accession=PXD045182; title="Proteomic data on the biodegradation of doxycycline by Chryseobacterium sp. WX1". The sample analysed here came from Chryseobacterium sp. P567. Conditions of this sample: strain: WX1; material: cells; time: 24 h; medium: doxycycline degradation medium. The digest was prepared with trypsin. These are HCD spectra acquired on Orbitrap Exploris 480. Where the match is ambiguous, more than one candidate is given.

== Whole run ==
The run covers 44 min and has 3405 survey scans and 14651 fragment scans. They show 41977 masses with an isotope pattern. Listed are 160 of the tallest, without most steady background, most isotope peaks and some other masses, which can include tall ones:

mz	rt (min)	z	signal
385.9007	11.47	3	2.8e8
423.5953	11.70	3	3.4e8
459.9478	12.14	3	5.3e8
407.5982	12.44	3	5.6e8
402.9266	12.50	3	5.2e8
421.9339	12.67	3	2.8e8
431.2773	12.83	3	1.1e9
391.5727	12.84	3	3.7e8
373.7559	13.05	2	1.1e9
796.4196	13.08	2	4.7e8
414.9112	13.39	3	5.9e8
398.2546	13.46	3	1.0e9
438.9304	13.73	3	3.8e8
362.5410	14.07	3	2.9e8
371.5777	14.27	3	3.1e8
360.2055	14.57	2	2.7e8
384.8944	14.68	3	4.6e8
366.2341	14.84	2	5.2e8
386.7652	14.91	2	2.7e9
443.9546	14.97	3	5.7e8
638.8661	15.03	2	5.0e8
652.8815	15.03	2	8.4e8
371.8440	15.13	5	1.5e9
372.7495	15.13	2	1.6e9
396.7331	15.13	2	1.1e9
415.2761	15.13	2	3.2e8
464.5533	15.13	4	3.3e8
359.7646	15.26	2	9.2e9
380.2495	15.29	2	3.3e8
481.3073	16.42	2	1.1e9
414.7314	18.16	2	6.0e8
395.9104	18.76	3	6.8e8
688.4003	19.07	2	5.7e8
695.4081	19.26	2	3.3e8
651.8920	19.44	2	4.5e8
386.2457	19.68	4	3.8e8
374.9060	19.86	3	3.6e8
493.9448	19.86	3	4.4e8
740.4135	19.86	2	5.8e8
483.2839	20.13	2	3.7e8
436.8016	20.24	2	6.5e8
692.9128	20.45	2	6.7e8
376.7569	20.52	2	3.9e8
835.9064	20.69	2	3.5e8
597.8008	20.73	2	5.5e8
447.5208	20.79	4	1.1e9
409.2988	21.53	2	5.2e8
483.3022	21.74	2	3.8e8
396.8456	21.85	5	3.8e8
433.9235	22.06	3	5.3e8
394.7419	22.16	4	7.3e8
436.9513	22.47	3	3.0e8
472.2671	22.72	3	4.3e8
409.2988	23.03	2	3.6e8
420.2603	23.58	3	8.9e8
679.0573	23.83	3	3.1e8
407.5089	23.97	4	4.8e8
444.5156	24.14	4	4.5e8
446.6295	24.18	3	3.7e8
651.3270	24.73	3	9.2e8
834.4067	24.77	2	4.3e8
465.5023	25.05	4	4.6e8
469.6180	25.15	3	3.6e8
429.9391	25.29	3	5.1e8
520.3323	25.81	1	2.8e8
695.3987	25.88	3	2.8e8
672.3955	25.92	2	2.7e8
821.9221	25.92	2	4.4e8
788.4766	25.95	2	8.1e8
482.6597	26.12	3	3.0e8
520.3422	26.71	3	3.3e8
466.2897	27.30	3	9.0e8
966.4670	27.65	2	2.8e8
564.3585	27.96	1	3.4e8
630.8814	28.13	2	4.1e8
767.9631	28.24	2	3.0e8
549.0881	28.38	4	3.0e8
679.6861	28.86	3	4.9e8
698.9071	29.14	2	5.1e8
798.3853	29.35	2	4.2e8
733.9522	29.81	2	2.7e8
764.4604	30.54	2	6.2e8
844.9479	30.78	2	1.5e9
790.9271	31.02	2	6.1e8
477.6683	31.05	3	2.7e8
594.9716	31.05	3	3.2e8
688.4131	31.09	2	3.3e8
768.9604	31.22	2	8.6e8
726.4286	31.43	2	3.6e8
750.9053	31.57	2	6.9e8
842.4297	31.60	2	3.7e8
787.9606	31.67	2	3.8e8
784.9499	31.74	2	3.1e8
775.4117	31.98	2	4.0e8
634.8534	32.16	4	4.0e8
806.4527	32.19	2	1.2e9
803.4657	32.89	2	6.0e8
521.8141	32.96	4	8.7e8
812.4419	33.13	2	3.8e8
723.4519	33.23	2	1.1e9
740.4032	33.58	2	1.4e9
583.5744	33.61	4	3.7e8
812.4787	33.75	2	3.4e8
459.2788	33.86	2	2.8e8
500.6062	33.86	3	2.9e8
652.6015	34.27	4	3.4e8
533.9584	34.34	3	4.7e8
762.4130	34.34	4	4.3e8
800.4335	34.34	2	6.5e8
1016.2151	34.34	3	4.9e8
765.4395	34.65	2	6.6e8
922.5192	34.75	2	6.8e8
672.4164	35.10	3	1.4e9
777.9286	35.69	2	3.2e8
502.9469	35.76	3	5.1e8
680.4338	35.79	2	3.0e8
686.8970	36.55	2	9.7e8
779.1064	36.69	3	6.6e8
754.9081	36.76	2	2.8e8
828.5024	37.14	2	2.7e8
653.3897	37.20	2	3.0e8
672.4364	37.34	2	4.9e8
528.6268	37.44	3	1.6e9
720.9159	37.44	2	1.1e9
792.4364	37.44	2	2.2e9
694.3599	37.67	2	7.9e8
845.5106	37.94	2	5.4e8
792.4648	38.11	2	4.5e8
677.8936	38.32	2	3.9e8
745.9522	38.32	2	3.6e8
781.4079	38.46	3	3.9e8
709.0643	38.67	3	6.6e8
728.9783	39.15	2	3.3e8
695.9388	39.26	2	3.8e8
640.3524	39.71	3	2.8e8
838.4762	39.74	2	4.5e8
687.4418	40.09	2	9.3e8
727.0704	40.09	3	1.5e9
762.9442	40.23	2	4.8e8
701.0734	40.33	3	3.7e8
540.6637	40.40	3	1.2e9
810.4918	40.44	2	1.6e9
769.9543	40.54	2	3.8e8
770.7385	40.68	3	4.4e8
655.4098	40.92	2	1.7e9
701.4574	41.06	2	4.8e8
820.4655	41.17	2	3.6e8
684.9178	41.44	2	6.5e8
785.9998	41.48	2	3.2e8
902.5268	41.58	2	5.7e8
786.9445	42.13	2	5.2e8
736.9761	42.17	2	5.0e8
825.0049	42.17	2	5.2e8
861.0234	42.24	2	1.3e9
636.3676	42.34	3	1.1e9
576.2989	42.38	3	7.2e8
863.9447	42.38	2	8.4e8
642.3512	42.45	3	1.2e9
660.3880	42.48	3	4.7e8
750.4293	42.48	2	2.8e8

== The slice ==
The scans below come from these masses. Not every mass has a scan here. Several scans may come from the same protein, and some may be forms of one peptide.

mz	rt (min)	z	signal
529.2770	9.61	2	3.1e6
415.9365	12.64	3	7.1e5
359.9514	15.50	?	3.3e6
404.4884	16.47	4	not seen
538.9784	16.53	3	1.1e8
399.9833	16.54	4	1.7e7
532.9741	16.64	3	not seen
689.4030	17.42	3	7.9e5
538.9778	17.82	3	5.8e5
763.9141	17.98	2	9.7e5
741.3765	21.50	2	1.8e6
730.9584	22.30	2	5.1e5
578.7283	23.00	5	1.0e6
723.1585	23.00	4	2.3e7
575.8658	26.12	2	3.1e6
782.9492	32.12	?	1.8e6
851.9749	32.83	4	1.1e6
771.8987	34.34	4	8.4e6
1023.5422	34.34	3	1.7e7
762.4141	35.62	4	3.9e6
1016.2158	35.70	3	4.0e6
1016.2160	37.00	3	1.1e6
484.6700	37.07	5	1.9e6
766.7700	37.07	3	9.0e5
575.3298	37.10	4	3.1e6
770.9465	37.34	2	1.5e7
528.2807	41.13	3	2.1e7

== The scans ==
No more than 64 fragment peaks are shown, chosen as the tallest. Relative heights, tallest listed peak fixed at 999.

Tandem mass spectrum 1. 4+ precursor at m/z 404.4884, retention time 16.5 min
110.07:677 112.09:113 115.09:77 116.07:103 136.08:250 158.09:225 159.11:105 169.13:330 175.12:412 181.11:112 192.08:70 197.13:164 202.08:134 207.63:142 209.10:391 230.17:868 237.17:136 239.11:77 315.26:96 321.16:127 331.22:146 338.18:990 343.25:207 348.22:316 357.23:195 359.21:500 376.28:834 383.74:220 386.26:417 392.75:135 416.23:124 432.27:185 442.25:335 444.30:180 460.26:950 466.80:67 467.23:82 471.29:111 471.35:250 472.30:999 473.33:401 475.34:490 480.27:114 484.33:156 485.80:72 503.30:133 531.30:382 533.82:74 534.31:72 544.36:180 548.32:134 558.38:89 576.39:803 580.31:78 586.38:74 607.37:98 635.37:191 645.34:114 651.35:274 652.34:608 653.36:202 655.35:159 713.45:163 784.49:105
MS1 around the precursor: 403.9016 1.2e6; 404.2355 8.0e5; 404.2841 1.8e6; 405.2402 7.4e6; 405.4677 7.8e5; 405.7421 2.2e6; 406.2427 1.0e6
Suggested sequence: (+229.16)-ETANSVAHTVK(+229.16) (90%)
Peaks accounted for:
imm H 110.07
int(AH-CO) 181.11
int(AH) 209.10
tag ion 230.17
int(HT) 239.11
a(1) 331.22
int(HTV) 338.18
y(4)-H2O++ 348.22
y(4)++ 357.23
b(1) 359.21
y(1) 376.28
y(5)-H2O++ 383.74
y(5)++ 392.75
a(2) 432.27
b(2)-H2O 442.25
b(2) 460.26
y(2) 475.34
y(7)++ 485.80
a(3) 503.30
b(3) 531.30
y(8)-H2O++ 533.82
y(8)-NH3++ 534.31
y(3)-H2O 558.38
y(3) 576.39
b(4) 645.34
y(4) 713.45
y(5) 784.49

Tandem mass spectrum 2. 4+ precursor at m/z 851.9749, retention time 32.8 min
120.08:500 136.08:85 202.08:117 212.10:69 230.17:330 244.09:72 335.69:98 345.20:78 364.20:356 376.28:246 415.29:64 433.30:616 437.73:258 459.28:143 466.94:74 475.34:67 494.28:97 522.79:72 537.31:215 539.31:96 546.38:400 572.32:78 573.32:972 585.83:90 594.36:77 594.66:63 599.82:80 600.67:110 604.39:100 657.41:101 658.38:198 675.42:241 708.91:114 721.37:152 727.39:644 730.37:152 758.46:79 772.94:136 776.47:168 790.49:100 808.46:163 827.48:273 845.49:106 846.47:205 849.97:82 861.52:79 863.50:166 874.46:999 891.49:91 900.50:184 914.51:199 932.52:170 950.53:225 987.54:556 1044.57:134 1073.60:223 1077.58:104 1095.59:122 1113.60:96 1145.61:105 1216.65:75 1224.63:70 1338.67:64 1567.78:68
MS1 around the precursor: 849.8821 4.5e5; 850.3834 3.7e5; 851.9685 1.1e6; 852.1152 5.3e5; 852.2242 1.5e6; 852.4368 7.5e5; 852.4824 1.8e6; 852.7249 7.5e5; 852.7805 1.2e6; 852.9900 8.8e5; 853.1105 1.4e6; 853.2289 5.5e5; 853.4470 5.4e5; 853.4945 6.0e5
Suggested sequence: (+229.16)-K(+229.16)VSDADLQTQATTIVTSNPN(+0.98)ASVEVK(+229.16) (90%)
Peaks accounted for:
tag ion 230.17
y(1) 376.28
y(2) 475.34
y(8)++ 537.31
b(7)++ 594.36
y(3) 604.39
b(8)++ 658.38
b(9)++ 708.91
b(10)++ 772.94
y(5) 790.49
b(11)++ 808.46
b(12)-H2O++ 849.97
y(6) 861.52
b(13)-H2O++ 900.50
y(8) 1073.60

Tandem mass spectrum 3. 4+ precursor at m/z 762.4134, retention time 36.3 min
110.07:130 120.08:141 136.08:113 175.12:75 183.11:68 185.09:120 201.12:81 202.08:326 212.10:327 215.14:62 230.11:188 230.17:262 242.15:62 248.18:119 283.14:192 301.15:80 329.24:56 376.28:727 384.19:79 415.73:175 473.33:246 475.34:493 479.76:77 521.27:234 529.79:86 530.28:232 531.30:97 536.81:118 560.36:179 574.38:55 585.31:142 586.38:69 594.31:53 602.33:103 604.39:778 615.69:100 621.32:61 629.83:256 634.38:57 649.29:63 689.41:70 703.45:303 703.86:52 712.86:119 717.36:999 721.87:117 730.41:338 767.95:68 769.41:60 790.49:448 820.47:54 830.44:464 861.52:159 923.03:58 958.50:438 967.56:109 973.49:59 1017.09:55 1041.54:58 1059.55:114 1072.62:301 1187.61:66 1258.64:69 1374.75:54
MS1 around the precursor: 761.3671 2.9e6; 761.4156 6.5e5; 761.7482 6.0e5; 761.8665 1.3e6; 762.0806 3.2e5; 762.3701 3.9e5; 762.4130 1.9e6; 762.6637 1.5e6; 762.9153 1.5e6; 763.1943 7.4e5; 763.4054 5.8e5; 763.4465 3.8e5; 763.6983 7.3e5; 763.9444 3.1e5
Compared with scan 2, the neutral mass is about 358.25 Da lighter. Recurring here: that scan's y(1), y(2), y(3), y(5) and y(6).
Suggested sequence: (+229.16)-VSDADLQTQATTIVTSNPNASVEVK(+229.16) (99%)
Peaks accounted for:
int(VT-H2O) 183.11
int(VT) 201.12
int(NP) 212.10
int(TI) 215.14
int(QT) 230.11
tag ion 230.17
int(LQ) 242.15
int(PNA) 283.14
int(TQA) 301.15
b(1) 329.24
y(1) 376.28
y(2) 475.34
b(3) 531.30
y(8)++ 536.81
y(3)-H2O 586.38
b(4) 602.33
y(3) 604.39
y(4) 703.45
b(5) 717.36
y(5) 790.49
b(6) 830.44
y(6) 861.52
b(7) 958.50
b(8)-H2O 1041.54
b(8) 1059.55
y(8) 1072.62
b(9) 1187.61
b(10) 1258.64
y(11) 1374.75

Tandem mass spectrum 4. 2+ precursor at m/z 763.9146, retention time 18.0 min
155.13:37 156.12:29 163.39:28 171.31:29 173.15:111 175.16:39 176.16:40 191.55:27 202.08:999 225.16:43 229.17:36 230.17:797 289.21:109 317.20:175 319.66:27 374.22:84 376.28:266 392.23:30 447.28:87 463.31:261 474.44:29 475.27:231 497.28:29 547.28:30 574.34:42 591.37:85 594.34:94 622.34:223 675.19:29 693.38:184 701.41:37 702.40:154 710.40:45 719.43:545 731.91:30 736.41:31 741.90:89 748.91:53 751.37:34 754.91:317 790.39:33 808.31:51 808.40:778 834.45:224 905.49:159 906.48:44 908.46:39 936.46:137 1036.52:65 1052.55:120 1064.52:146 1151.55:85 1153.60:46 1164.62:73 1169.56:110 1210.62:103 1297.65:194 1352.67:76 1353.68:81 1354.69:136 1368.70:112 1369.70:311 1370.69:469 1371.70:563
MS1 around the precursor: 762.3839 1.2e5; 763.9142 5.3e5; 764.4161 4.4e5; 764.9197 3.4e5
Suggested sequence: (+229.16)-SGTFADQQSK(+229.16) (99%)
Peaks accounted for:
tag ion 230.17
a(1) 289.21
b(1) 317.20
b(2) 374.22
y(1) 376.28
a(3) 447.28
y(2) 463.31
b(3) 475.27
y(3)-NH3 574.34
y(3) 591.37
a(4) 594.34
b(4) 622.34
b(5) 693.38
y(4)-H2O 701.41
y(4)-NH3 702.40
y(4) 719.43
p-H2O++ 754.91
b(6)-H2O 790.39
b(6) 808.40
y(5) 834.45
y(6) 905.49
a(7) 908.46
b(7) 936.46
a(8) 1036.52
y(7) 1052.55
b(8) 1064.52
b(9) 1151.55
y(8) 1153.60
y(9) 1210.62

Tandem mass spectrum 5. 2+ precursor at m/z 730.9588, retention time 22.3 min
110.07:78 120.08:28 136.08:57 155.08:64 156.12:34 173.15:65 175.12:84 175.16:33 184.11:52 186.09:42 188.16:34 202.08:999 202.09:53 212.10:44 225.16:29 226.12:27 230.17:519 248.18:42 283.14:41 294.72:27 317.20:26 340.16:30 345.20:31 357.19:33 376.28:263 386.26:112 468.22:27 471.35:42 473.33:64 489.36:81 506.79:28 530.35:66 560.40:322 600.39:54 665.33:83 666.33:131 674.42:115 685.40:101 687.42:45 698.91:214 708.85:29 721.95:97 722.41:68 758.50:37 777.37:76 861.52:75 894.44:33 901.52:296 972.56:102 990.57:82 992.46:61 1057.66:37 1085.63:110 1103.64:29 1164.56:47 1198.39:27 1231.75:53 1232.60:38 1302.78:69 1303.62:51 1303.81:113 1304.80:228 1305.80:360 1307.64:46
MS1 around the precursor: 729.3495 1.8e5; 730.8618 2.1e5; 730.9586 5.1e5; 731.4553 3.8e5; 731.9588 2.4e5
Suggested sequence: IK(+229.16)ESVDALK(+229.16) (99%)
Peaks accounted for:
tag ion 230.17
y(1) 376.28
b(2) 471.35
y(2) 489.36
y(3) 560.40
b(3) 600.39
y(8)++ 674.42
b(4) 687.42
p-H2O++ 721.95
y(6) 861.52
b(6) 901.52
b(7) 972.56
y(7) 990.57
b(8) 1085.63

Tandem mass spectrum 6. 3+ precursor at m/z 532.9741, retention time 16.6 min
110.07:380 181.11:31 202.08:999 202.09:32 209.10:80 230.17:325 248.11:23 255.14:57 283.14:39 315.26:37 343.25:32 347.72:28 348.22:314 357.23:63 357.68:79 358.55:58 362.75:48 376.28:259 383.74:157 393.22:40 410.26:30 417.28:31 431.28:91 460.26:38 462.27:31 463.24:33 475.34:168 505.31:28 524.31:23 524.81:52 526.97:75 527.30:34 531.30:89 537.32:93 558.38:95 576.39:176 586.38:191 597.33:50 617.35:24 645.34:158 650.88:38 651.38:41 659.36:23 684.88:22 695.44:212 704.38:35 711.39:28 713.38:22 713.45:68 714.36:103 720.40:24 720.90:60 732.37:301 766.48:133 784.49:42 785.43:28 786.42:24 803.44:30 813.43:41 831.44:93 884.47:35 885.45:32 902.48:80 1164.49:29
Suggested sequence: none found

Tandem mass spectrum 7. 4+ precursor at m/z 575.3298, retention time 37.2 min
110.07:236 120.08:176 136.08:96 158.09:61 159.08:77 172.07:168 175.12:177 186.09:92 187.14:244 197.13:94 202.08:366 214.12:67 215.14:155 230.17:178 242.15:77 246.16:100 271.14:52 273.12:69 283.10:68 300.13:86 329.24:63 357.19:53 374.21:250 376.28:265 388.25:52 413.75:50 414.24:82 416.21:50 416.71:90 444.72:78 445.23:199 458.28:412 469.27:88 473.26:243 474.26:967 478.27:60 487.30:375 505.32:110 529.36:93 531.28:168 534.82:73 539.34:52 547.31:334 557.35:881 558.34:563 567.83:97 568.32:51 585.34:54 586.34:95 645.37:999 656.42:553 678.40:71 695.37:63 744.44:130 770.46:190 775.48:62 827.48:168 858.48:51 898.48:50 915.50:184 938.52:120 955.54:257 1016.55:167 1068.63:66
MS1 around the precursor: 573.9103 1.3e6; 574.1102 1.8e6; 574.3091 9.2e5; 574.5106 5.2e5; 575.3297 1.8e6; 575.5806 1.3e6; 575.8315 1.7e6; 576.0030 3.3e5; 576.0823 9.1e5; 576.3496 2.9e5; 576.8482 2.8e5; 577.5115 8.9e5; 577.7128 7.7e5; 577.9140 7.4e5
Suggested sequence: (+229.16)-VEVVNGQLTLTGNVSALQAR (99%)
Peaks accounted for:
y(1)-NH3 158.09
int(TG) 159.08
int(NG) 172.07
y(1) 175.12
int(GQ) 186.09
int(LT-CO) 187.14
int(LT-H2O) 197.13
int(VN) 214.12
int(LT) 215.14
tag ion 230.17
int(QL) 242.15
y(2) 246.16
int(VNG) 271.14
int(TGN) 273.12
int(NGQ) 300.13
b(1) 329.24
y(3)-NH3 357.19
y(3) 374.21
b(2) 458.28
y(4) 487.30
a(3) 529.36
b(3)-H2O 539.34
b(3) 557.35
y(5) 558.34
y(6) 645.37
b(4) 656.42
y(7) 744.44
b(5) 770.46
b(6) 827.48
y(8) 858.48
y(9)-NH3 898.48
y(9) 915.50
b(7)-NH3 938.52
b(7) 955.54
y(10) 1016.55
b(8) 1068.63

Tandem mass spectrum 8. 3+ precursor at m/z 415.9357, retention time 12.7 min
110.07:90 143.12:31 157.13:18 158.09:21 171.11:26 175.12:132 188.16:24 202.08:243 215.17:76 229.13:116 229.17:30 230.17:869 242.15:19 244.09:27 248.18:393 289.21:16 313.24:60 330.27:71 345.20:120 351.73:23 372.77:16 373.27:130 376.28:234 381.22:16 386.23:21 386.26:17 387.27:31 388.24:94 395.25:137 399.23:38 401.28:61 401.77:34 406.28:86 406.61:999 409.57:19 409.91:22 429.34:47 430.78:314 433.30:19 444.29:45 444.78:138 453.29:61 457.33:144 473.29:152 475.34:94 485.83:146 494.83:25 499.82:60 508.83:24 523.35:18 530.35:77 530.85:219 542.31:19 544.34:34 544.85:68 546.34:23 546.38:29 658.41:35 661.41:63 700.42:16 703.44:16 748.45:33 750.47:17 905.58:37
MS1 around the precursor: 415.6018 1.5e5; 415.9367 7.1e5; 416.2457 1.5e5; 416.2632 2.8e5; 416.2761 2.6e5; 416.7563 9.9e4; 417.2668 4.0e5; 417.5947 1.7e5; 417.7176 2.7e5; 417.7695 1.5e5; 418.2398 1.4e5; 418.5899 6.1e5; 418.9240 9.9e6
Suggested sequence: K(+229.16)VQDAVK(+229.16) (80%)
Peaks accounted for:
tag ion 230.17
a(1) 330.27
y(1) 376.28
b(5)++ 386.23
a(2) 429.34
b(2) 457.33
y(2) 475.34
y(3) 546.38
y(4) 661.41
b(4) 700.42

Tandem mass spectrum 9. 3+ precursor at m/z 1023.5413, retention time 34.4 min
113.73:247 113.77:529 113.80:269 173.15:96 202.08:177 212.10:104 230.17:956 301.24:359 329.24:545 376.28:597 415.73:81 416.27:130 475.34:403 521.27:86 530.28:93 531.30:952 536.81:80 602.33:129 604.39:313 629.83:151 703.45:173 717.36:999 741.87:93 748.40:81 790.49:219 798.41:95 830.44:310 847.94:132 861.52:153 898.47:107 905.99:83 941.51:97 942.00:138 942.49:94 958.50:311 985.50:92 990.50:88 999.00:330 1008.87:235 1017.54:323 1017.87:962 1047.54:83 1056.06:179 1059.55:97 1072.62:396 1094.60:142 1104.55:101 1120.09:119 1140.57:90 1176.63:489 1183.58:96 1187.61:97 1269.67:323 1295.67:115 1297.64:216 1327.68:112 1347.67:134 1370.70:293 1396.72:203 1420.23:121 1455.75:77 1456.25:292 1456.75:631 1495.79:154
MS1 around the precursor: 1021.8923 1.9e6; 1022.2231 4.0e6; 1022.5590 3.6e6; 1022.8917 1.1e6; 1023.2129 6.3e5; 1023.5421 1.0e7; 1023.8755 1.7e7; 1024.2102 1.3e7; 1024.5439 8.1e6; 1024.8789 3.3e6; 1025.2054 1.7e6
Suggested sequence: no confident match

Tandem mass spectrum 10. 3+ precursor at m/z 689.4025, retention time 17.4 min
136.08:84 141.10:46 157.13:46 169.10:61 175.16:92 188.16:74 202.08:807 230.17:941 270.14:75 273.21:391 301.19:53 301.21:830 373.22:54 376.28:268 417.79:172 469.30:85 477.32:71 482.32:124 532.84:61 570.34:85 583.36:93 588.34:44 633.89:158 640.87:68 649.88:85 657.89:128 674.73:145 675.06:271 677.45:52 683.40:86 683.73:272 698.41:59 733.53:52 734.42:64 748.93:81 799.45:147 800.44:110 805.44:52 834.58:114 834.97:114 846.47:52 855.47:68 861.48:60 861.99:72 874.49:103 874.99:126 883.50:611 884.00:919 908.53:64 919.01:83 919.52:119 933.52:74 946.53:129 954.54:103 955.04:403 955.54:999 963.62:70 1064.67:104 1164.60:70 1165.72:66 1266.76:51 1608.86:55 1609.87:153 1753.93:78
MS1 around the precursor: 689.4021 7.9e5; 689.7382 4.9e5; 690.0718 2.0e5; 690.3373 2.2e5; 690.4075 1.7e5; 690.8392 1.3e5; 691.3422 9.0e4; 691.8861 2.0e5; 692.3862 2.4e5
Suggested sequence: (+229.16)-APATTETTTETK(+229.16)K(+229.16) (99%)
Peaks accounted for:
tag ion 230.17
int(PAT) 270.14
a(1) 273.21
b(1) 301.21
y(1) 376.28
y(3)++ 417.79
b(3) 469.30
y(4)++ 482.32
y(5)++ 532.84
b(4) 570.34
y(6)++ 583.36
y(7)++ 633.89
p-H2O+++ 683.40
y(8)++ 698.41
y(2) 733.53
y(9)++ 748.93
y(10)++ 799.45
b(6) 800.44
y(3) 834.58
y(11)++ 834.97
y(12)-H2O++ 874.49
y(12)-NH3++ 874.99
y(12)++ 883.50
y(12)++ M+1 884.00
y(4) 963.62
y(5) 1064.67
y(6) 1165.72
y(7) 1266.76

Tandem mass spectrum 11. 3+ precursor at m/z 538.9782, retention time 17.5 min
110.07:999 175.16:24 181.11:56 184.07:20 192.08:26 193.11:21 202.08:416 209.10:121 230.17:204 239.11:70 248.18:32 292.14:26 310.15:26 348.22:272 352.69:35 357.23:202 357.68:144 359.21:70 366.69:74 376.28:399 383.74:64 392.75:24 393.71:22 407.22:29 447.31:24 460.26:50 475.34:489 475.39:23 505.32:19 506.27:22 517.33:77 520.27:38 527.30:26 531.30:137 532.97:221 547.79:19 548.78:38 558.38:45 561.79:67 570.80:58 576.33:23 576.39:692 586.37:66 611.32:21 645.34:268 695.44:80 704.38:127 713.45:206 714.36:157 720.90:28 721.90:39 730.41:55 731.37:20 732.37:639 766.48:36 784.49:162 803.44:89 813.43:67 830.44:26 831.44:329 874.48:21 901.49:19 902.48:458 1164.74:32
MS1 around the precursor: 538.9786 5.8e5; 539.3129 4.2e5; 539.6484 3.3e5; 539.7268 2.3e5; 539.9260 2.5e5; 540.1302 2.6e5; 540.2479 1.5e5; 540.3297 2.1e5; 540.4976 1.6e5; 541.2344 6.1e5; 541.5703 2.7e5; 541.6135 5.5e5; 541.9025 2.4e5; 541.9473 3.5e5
The same neutral mass as scan 1, in a different charge state. Recurring here: that scan's b(4), y(1), y(2), y(3), y(4), y(4)++, y(5) and y(5)++.
Suggested sequence: (+229.16)-ETANSVAHTVK(+229.16) (99%)
Peaks accounted for:
imm H 110.07
int(AH-CO) 181.11
int(AH) 209.10
tag ion 230.17
int(HT) 239.11
int(AHT-H2O) 292.14
int(AHT) 310.15
y(4)-H2O++ 348.22
y(4)++ 357.23
b(1) 359.21
y(1) 376.28
y(5)-H2O++ 383.74
y(5)++ 392.75
b(2) 460.26
y(2) 475.34
b(8)++ 520.27
b(3) 531.30
p-H2O+++ 532.97
y(3)-H2O 558.38
b(9)-H2O++ 561.79
b(9)++ 570.80
y(3) 576.39
b(10)-H2O++ 611.32
b(4) 645.34
y(4)-H2O 695.44
a(5) 704.38
y(4) 713.45
b(5)-H2O 714.36
b(5) 732.37
y(5)-H2O 766.48
y(5) 784.49
a(6) 803.44
b(6)-H2O 813.43
b(6) 831.44
a(7) 874.48
b(7) 902.48

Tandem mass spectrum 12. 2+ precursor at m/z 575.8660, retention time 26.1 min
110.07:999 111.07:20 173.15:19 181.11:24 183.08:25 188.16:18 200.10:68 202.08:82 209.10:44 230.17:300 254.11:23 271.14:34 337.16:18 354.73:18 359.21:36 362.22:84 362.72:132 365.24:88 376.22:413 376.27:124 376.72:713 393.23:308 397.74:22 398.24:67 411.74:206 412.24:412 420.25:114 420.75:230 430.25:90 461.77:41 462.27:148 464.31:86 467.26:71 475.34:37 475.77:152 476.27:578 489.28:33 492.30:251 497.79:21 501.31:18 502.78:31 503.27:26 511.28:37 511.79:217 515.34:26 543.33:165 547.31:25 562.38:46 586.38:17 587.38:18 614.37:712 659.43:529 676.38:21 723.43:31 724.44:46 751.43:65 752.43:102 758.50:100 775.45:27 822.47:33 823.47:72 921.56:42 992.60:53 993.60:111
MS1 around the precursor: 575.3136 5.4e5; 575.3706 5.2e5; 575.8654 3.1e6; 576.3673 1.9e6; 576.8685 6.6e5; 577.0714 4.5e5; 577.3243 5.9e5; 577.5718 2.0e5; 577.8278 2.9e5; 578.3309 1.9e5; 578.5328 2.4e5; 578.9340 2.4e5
Suggested sequence: no peptide assigned

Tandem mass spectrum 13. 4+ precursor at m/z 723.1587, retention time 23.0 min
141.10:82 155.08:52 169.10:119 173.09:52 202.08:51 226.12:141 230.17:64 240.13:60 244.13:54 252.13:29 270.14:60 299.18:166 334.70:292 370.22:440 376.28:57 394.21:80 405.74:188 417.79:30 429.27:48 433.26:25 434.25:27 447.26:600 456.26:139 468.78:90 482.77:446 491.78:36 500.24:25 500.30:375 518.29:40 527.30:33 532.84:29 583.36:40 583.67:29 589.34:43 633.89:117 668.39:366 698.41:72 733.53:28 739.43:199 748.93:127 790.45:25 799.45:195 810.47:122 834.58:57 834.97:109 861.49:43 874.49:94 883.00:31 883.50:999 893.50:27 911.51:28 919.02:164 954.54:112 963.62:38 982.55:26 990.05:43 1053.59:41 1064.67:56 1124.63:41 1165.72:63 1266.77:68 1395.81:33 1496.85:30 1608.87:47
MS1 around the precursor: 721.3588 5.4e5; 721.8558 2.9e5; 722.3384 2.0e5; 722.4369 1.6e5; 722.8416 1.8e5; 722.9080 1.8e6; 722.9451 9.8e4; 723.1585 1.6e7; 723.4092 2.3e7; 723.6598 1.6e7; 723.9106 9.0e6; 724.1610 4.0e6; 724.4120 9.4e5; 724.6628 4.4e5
Relative to scan 10, the neutral mass is about 823.42 Da heavier. Shared peaks include that scan's y(6)++, y(7), y(7)++, y(8)++, y(9)++, y(10)++, y(11)++ and y(12)++. Shifted by that mass: that scan's b(1) to 1124.63 (b(12) here).
Suggested sequence: (+229.16)-GAAAPAAATAAAPATTETTTETK(+229.16)K(+229.16) (99%)
Peaks accounted for:
int(AP-CO) 141.10
int(AT-H2O) 155.08
int(AP) 169.10
int(AT) 173.09
int(AAT-H2O) 226.12
tag ion 230.17
int(AAP) 240.13
int(AAT) 244.13
int(PAT-H2O) 252.13
int(PAT) 270.14
y(1) 376.28
y(3)++ 417.79
b(3) 429.27
int(PATTE) 500.24
b(4) 500.30
y(5)++ 532.84
y(6)++ 583.36
y(12)+++ 589.34
y(7)++ 633.89
b(6) 668.39
y(8)++ 698.41
y(2) 733.53
b(7) 739.43
y(9)++ 748.93
y(10)-H2O++ 790.45
y(10)++ 799.45
b(8) 810.47
y(3) 834.58
y(11)++ 834.97
y(12)-H2O++ 874.49
y(12)++ 883.50
b(9)-H2O 893.50
b(9) 911.51
y(13)++ 919.02
y(14)++ 954.54
y(4) 963.62
b(10) 982.55
y(15)++ 990.05
b(11) 1053.59
y(5) 1064.67
b(12) 1124.63
y(6) 1165.72
y(7) 1266.77
y(8) 1395.81
y(9) 1496.85

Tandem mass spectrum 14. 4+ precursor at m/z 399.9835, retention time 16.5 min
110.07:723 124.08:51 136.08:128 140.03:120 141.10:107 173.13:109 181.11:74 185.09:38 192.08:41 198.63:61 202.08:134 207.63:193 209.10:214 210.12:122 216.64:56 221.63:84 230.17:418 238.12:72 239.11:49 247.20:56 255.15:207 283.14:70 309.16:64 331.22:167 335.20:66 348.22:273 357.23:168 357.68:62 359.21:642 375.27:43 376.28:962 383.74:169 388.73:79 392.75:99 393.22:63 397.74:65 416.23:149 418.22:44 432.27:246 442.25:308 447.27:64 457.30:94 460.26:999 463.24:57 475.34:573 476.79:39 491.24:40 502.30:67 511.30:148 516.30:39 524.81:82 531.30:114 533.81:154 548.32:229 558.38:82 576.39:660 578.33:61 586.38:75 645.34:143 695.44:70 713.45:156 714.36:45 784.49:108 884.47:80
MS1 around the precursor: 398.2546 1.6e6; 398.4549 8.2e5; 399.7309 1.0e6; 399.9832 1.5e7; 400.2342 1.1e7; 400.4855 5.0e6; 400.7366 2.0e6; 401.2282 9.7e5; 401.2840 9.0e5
Relative to scan 11, this peptide measures about 18.01 Da lighter. Shared peaks include that scan's b(4), y(1), y(2), y(3), y(4), y(4)++, y(5) and y(5)++. Shifted by that mass: that scan's b(5) to 714.36, b(7) to 884.47.
Suggested sequence: (+229.16)-ETANS(-18.01)VAHTVK(+229.16) (90%)
Peaks accounted for:
imm H 110.07
int(AH-CO) 181.11
int(AH) 209.10
tag ion 230.17
int(HT) 239.11
int(NS(-18.01)V) 283.14
a(1) 331.22
y(4)-H2O++ 348.22
y(4)++ 357.23
b(1) 359.21
y(1) 376.28
y(5)-H2O++ 383.74
y(5)++ 392.75
a(2) 432.27
b(2)-H2O 442.25
b(2) 460.26
y(2) 475.34
y(7)++ 476.79
y(8)-H2O++ 524.81
b(3) 531.30
y(8)++ 533.81
y(3)-H2O 558.38
y(3) 576.39
b(4) 645.34
y(4)-H2O 695.44
y(4) 713.45
b(5) 714.36
y(5) 784.49
b(7) 884.47

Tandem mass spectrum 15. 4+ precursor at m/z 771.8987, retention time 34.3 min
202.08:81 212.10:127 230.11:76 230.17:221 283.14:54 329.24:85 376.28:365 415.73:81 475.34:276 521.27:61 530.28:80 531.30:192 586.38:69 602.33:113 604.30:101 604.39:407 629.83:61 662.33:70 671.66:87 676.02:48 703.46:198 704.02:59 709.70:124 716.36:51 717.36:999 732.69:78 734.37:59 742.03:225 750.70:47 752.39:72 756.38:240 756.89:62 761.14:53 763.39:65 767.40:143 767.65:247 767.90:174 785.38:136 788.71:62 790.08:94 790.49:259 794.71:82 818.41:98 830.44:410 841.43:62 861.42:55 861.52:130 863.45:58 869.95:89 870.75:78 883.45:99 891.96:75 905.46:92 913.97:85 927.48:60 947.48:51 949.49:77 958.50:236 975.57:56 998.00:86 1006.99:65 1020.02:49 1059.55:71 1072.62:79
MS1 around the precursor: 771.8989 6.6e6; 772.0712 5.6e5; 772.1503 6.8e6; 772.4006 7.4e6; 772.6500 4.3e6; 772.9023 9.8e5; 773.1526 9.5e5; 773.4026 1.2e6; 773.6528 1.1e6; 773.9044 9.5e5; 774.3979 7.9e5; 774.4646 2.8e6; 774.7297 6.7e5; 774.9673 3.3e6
Suggested sequence: none found

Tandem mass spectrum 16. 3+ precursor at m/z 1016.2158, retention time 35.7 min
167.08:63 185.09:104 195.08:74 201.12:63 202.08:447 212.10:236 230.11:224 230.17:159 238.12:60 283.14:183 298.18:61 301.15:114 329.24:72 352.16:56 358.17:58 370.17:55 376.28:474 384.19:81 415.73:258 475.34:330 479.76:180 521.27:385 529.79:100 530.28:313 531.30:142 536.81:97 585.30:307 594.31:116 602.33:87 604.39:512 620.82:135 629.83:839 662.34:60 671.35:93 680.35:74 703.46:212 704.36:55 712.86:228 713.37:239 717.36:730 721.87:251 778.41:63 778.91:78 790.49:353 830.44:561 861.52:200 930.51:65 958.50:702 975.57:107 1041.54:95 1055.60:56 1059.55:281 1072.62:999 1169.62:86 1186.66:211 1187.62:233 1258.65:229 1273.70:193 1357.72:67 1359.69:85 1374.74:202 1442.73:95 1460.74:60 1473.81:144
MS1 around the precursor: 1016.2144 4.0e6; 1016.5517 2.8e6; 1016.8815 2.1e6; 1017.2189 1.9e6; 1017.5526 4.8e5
Same neutral mass as scan 3, in a different charge state. Shared peaks include scan 3's y(2), y(3), y(4), y(5), y(6), y(8), y(8)++ and y(11).
Suggested sequence: (+229.16)-VSDADLQTQATTIVTSNPNASVEVK(+229.16) (99%)
Peaks accounted for:
int(VT) 201.12
int(NP) 212.10
int(QT) 230.11
tag ion 230.17
int(PNA) 283.14
int(TQA) 301.15
b(1) 329.24
int(QTQ) 358.17
int(PNAS) 370.17
y(1) 376.28
y(2) 475.34
b(3) 531.30
y(8)++ 536.81
b(4) 602.33
y(3) 604.39
y(4) 703.46
b(5) 717.36
y(5) 790.49
b(6) 830.44
y(6) 861.52
y(16)++ 930.51
b(7) 958.50
y(7) 975.57
b(8)-H2O 1041.54
y(8)-NH3 1055.60
b(8) 1059.55
y(8) 1072.62
y(9) 1186.66
b(9) 1187.62
b(10) 1258.65
y(10) 1273.70
y(11)-NH3 1357.72
b(11) 1359.69
y(11) 1374.74
b(12)-H2O 1442.73
b(12) 1460.74
y(12) 1473.81

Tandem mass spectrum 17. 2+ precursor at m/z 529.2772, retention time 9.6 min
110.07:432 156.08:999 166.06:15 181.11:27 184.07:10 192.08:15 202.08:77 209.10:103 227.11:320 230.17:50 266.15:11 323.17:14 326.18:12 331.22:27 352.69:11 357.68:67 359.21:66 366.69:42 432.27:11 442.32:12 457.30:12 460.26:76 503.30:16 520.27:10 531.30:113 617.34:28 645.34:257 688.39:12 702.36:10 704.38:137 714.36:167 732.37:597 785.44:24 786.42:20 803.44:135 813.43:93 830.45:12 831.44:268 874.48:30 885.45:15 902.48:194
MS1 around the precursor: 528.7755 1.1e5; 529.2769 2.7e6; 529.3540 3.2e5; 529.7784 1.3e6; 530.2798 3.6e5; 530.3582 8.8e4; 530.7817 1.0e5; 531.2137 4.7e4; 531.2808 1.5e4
Compared with scan 11, this peptide measures about 557.37 Da lighter. The peaks in common include scan 11's b(1), b(2), b(3), b(4), b(5), b(6) and b(7). Shifted by that mass: that scan's y(4) to 156.08 (y(1) here), y(5) to 227.11 (y(2) here).
Suggested sequence: (+229.16)-ETANSVAH (99%)
Peaks accounted for:
imm H 110.07
y(1) 156.08
y(2)-H2O 209.10
y(2) 227.11
tag ion 230.17
y(3) 326.18
a(1) 331.22
b(1) 359.21
a(2) 432.27
b(2) 460.26
a(3) 503.30
p-H2O++ 520.27
b(3) 531.30
a(4) 617.34
b(4) 645.34
a(5) 704.38
b(5)-H2O 714.36
b(5) 732.37
a(6) 803.44
b(6)-H2O 813.43
b(6) 831.44
a(7) 874.48
b(7)-NH3 885.45
b(7) 902.48

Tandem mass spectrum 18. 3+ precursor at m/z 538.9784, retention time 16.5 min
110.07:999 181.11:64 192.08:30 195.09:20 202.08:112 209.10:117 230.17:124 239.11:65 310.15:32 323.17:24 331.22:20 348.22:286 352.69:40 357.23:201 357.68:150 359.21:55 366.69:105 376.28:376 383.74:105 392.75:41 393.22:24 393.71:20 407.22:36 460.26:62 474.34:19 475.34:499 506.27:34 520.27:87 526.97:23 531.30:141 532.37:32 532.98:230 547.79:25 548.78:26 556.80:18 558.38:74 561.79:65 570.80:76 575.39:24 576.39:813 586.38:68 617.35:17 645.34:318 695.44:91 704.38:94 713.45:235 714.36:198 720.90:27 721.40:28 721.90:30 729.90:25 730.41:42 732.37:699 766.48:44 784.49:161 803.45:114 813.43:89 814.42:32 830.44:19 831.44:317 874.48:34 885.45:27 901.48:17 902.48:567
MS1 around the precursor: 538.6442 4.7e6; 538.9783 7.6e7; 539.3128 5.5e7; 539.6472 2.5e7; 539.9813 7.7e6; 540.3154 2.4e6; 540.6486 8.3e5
Same precursor as scan 11. Shared peaks include scan 11's b(9)++, y(1), y(2), y(3), y(4), y(4)++, y(5) and y(5)++.
Suggested sequence: (+229.16)-ETANSVAHTVK(+229.16) (99%)
Peaks accounted for:
imm H 110.07
int(AH-CO) 181.11
int(AH) 209.10
tag ion 230.17
int(HT) 239.11
int(AHT) 310.15
a(1) 331.22
y(4)-H2O++ 348.22
y(4)++ 357.23
b(1) 359.21
y(1) 376.28
y(5)-H2O++ 383.74
y(5)++ 392.75
b(2) 460.26
y(2) 475.34
b(8)++ 520.27
b(3) 531.30
p-H2O+++ 532.98
y(3)-H2O 558.38
b(9)-H2O++ 561.79
b(9)++ 570.80
y(3) 576.39
a(4) 617.35
b(4) 645.34
y(4)-H2O 695.44
a(5) 704.38
y(4) 713.45
b(5)-H2O 714.36
b(5) 732.37
y(5)-H2O 766.48
y(5) 784.49
a(6) 803.45
b(6)-H2O 813.43
b(6)-NH3 814.42
b(6) 831.44
a(7) 874.48
b(7)-NH3 885.45
b(7) 902.48

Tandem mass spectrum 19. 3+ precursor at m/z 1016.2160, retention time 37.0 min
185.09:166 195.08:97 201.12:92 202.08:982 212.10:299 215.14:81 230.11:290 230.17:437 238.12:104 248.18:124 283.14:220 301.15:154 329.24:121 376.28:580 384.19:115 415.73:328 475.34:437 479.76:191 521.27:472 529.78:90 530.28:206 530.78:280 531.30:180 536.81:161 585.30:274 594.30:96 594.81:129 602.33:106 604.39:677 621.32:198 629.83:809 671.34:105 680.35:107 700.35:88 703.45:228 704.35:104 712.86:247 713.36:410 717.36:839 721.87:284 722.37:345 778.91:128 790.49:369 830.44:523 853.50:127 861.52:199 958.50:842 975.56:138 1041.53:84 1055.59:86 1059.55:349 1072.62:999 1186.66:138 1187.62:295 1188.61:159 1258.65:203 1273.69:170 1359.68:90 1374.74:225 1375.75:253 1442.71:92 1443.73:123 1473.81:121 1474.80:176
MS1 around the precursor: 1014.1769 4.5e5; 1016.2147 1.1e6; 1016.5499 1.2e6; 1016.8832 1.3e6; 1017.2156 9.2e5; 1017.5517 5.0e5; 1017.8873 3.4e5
Same precursor as scan 16. Shared peaks include scan 16's y(6), y(7), y(8), y(8)++, y(9), y(10), y(11) and y(12).
Suggested sequence: (+229.16)-VSDADLQTQATTIVTSNPNASVEVK(+229.16) (99%)
Peaks accounted for:
int(VT) 201.12
int(NP) 212.10
int(TI) 215.14
int(QT) 230.11
tag ion 230.17
int(PNA) 283.14
int(TQA) 301.15
b(1) 329.24
y(1) 376.28
y(2) 475.34
b(3) 531.30
y(8)++ 536.81
b(4) 602.33
y(3) 604.39
y(4) 703.45
b(5) 717.36
y(5) 790.49
b(6) 830.44
y(6) 861.52
b(7) 958.50
y(7) 975.56
b(8)-H2O 1041.53
y(8)-NH3 1055.59
b(8) 1059.55
y(8) 1072.62
y(9) 1186.66
b(10) 1258.65
y(10) 1273.69
b(11) 1359.68
y(11) 1374.74
y(11) M+1 1375.75
y(12) 1473.81
y(12) M+1 1474.80

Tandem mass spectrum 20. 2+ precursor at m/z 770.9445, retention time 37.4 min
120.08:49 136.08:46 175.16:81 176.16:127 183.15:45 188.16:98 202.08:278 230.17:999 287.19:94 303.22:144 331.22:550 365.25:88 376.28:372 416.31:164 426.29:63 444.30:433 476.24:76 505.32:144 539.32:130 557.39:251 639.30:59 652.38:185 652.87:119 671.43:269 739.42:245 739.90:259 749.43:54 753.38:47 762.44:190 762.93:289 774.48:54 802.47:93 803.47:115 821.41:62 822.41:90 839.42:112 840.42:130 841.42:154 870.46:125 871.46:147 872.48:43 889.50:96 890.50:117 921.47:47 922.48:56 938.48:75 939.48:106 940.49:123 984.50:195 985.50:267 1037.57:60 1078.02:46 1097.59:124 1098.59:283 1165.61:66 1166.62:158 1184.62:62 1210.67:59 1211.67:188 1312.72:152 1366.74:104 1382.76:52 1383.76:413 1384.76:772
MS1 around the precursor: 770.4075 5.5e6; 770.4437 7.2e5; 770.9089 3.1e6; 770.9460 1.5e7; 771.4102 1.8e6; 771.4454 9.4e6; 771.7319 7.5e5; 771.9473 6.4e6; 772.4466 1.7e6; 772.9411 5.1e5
Suggested sequence: (+229.16)-TILNMSFEK(+229.16) (99%)
Peaks accounted for:
imm F 120.08
tag ion 230.17
a(1) 303.22
b(1) 331.22
y(1) 376.28
a(2) 416.31
b(2)-H2O 426.29
b(2) 444.30
y(2) 505.32
b(3) 557.39
y(3) 652.38
b(4) 671.43
y(4) 739.42
a(5) 774.48
b(5) 802.47
y(5) 870.46
b(6) 889.50
y(6) 984.50
y(7) 1097.59
b(8) 1165.61
y(8) 1210.67

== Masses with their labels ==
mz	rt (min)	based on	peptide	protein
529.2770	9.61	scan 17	(+229.16)-ETANSVAH	YtxH domain-containing protein (A0A411DTI9)
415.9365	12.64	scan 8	K(+229.16)VQDAVK(+229.16) (uncertain)	BON domain-containing protein (A0A411DJK4), if the peptide is right
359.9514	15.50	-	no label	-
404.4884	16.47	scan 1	(+229.16)-ETANSVAHTVK(+229.16)	YtxH domain-containing protein (A0A411DTI9)
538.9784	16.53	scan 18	(+229.16)-ETANSVAHTVK(+229.16)	YtxH domain-containing protein (A0A411DTI9)
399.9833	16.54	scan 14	(+229.16)-ETANS(-18.01)VAHTVK(+229.16)	YtxH domain-containing protein (A0A411DTI9)
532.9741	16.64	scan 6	no label	-
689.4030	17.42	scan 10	(+229.16)-APATTETTTETK(+229.16)K(+229.16)	Cytochrome c (A0A411DRL5)
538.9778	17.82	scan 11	(+229.16)-ETANSVAHTVK(+229.16)	YtxH domain-containing protein (A0A411DTI9)
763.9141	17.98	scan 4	(+229.16)-SGTFADQQSK(+229.16)	BON domain-containing protein (A0A411DJK4)
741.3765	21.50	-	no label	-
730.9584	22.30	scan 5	IK(+229.16)ESVDALK(+229.16)	BON domain-containing protein (A0A411DJK4)
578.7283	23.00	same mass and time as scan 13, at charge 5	(+229.16)-GAAAPAAATAAAPATTETTTETK(+229.16)K(+229.16)	Cytochrome c (A0A411DRL5)
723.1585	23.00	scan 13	(+229.16)-GAAAPAAATAAAPATTETTTETK(+229.16)K(+229.16)	Cytochrome c (A0A411DRL5)
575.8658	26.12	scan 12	no label	-
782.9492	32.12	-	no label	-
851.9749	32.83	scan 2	(+229.16)-K(+229.16)VSDADLQTQATTIVTSNPN(+0.98)ASVEVK(+229.16)	BON domain-containing protein (A0A411DJK4)
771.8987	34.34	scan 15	no label	-
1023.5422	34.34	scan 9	no label	-
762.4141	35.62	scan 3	(+229.16)-VSDADLQTQATTIVTSNPNASVEVK(+229.16)	BON domain-containing protein (A0A411DJK4)
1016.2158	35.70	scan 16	(+229.16)-VSDADLQTQATTIVTSNPNASVEVK(+229.16)	BON domain-containing protein (A0A411DJK4)
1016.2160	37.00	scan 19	(+229.16)-VSDADLQTQATTIVTSNPNASVEVK(+229.16)	BON domain-containing protein (A0A411DJK4)
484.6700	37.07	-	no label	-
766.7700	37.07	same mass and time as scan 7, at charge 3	(+229.16)-VEVVNGQLTLTGNVSALQAR	BON domain-containing protein (A0A411DJK4)
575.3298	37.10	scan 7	(+229.16)-VEVVNGQLTLTGNVSALQAR	BON domain-containing protein (A0A411DJK4)
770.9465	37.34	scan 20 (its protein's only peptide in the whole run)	(+229.16)-TILNMSFEK(+229.16)	Uncharacterized protein (A0A0N1KTE1) (rests on one peptide)
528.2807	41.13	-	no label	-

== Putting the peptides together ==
- Scans 1, 11, 14, 17 and 18: 2 peptides of YtxH domain-containing protein (EU348_22025, A0A411DTI9, Chryseobacterium indologenes). These scans cover residues 76-86 of its 116 residues.
- Scans 2, 3, 4, 5, 7, 16 and 19: 5 peptides of BON domain-containing protein (EU348_04810, A0A411DJK4, Chryseobacterium indologenes). These scans cover residues 24-49, 56-65, 122-141 and 143-151 of its 162 residues. Scan 8 may belong here too.
- Scans 10 and 13: 2 peptides of Cytochrome c (EU348_18240, A0A411DRL5, Chryseobacterium indologenes). These scans cover residues 206-229 of its 229 residues.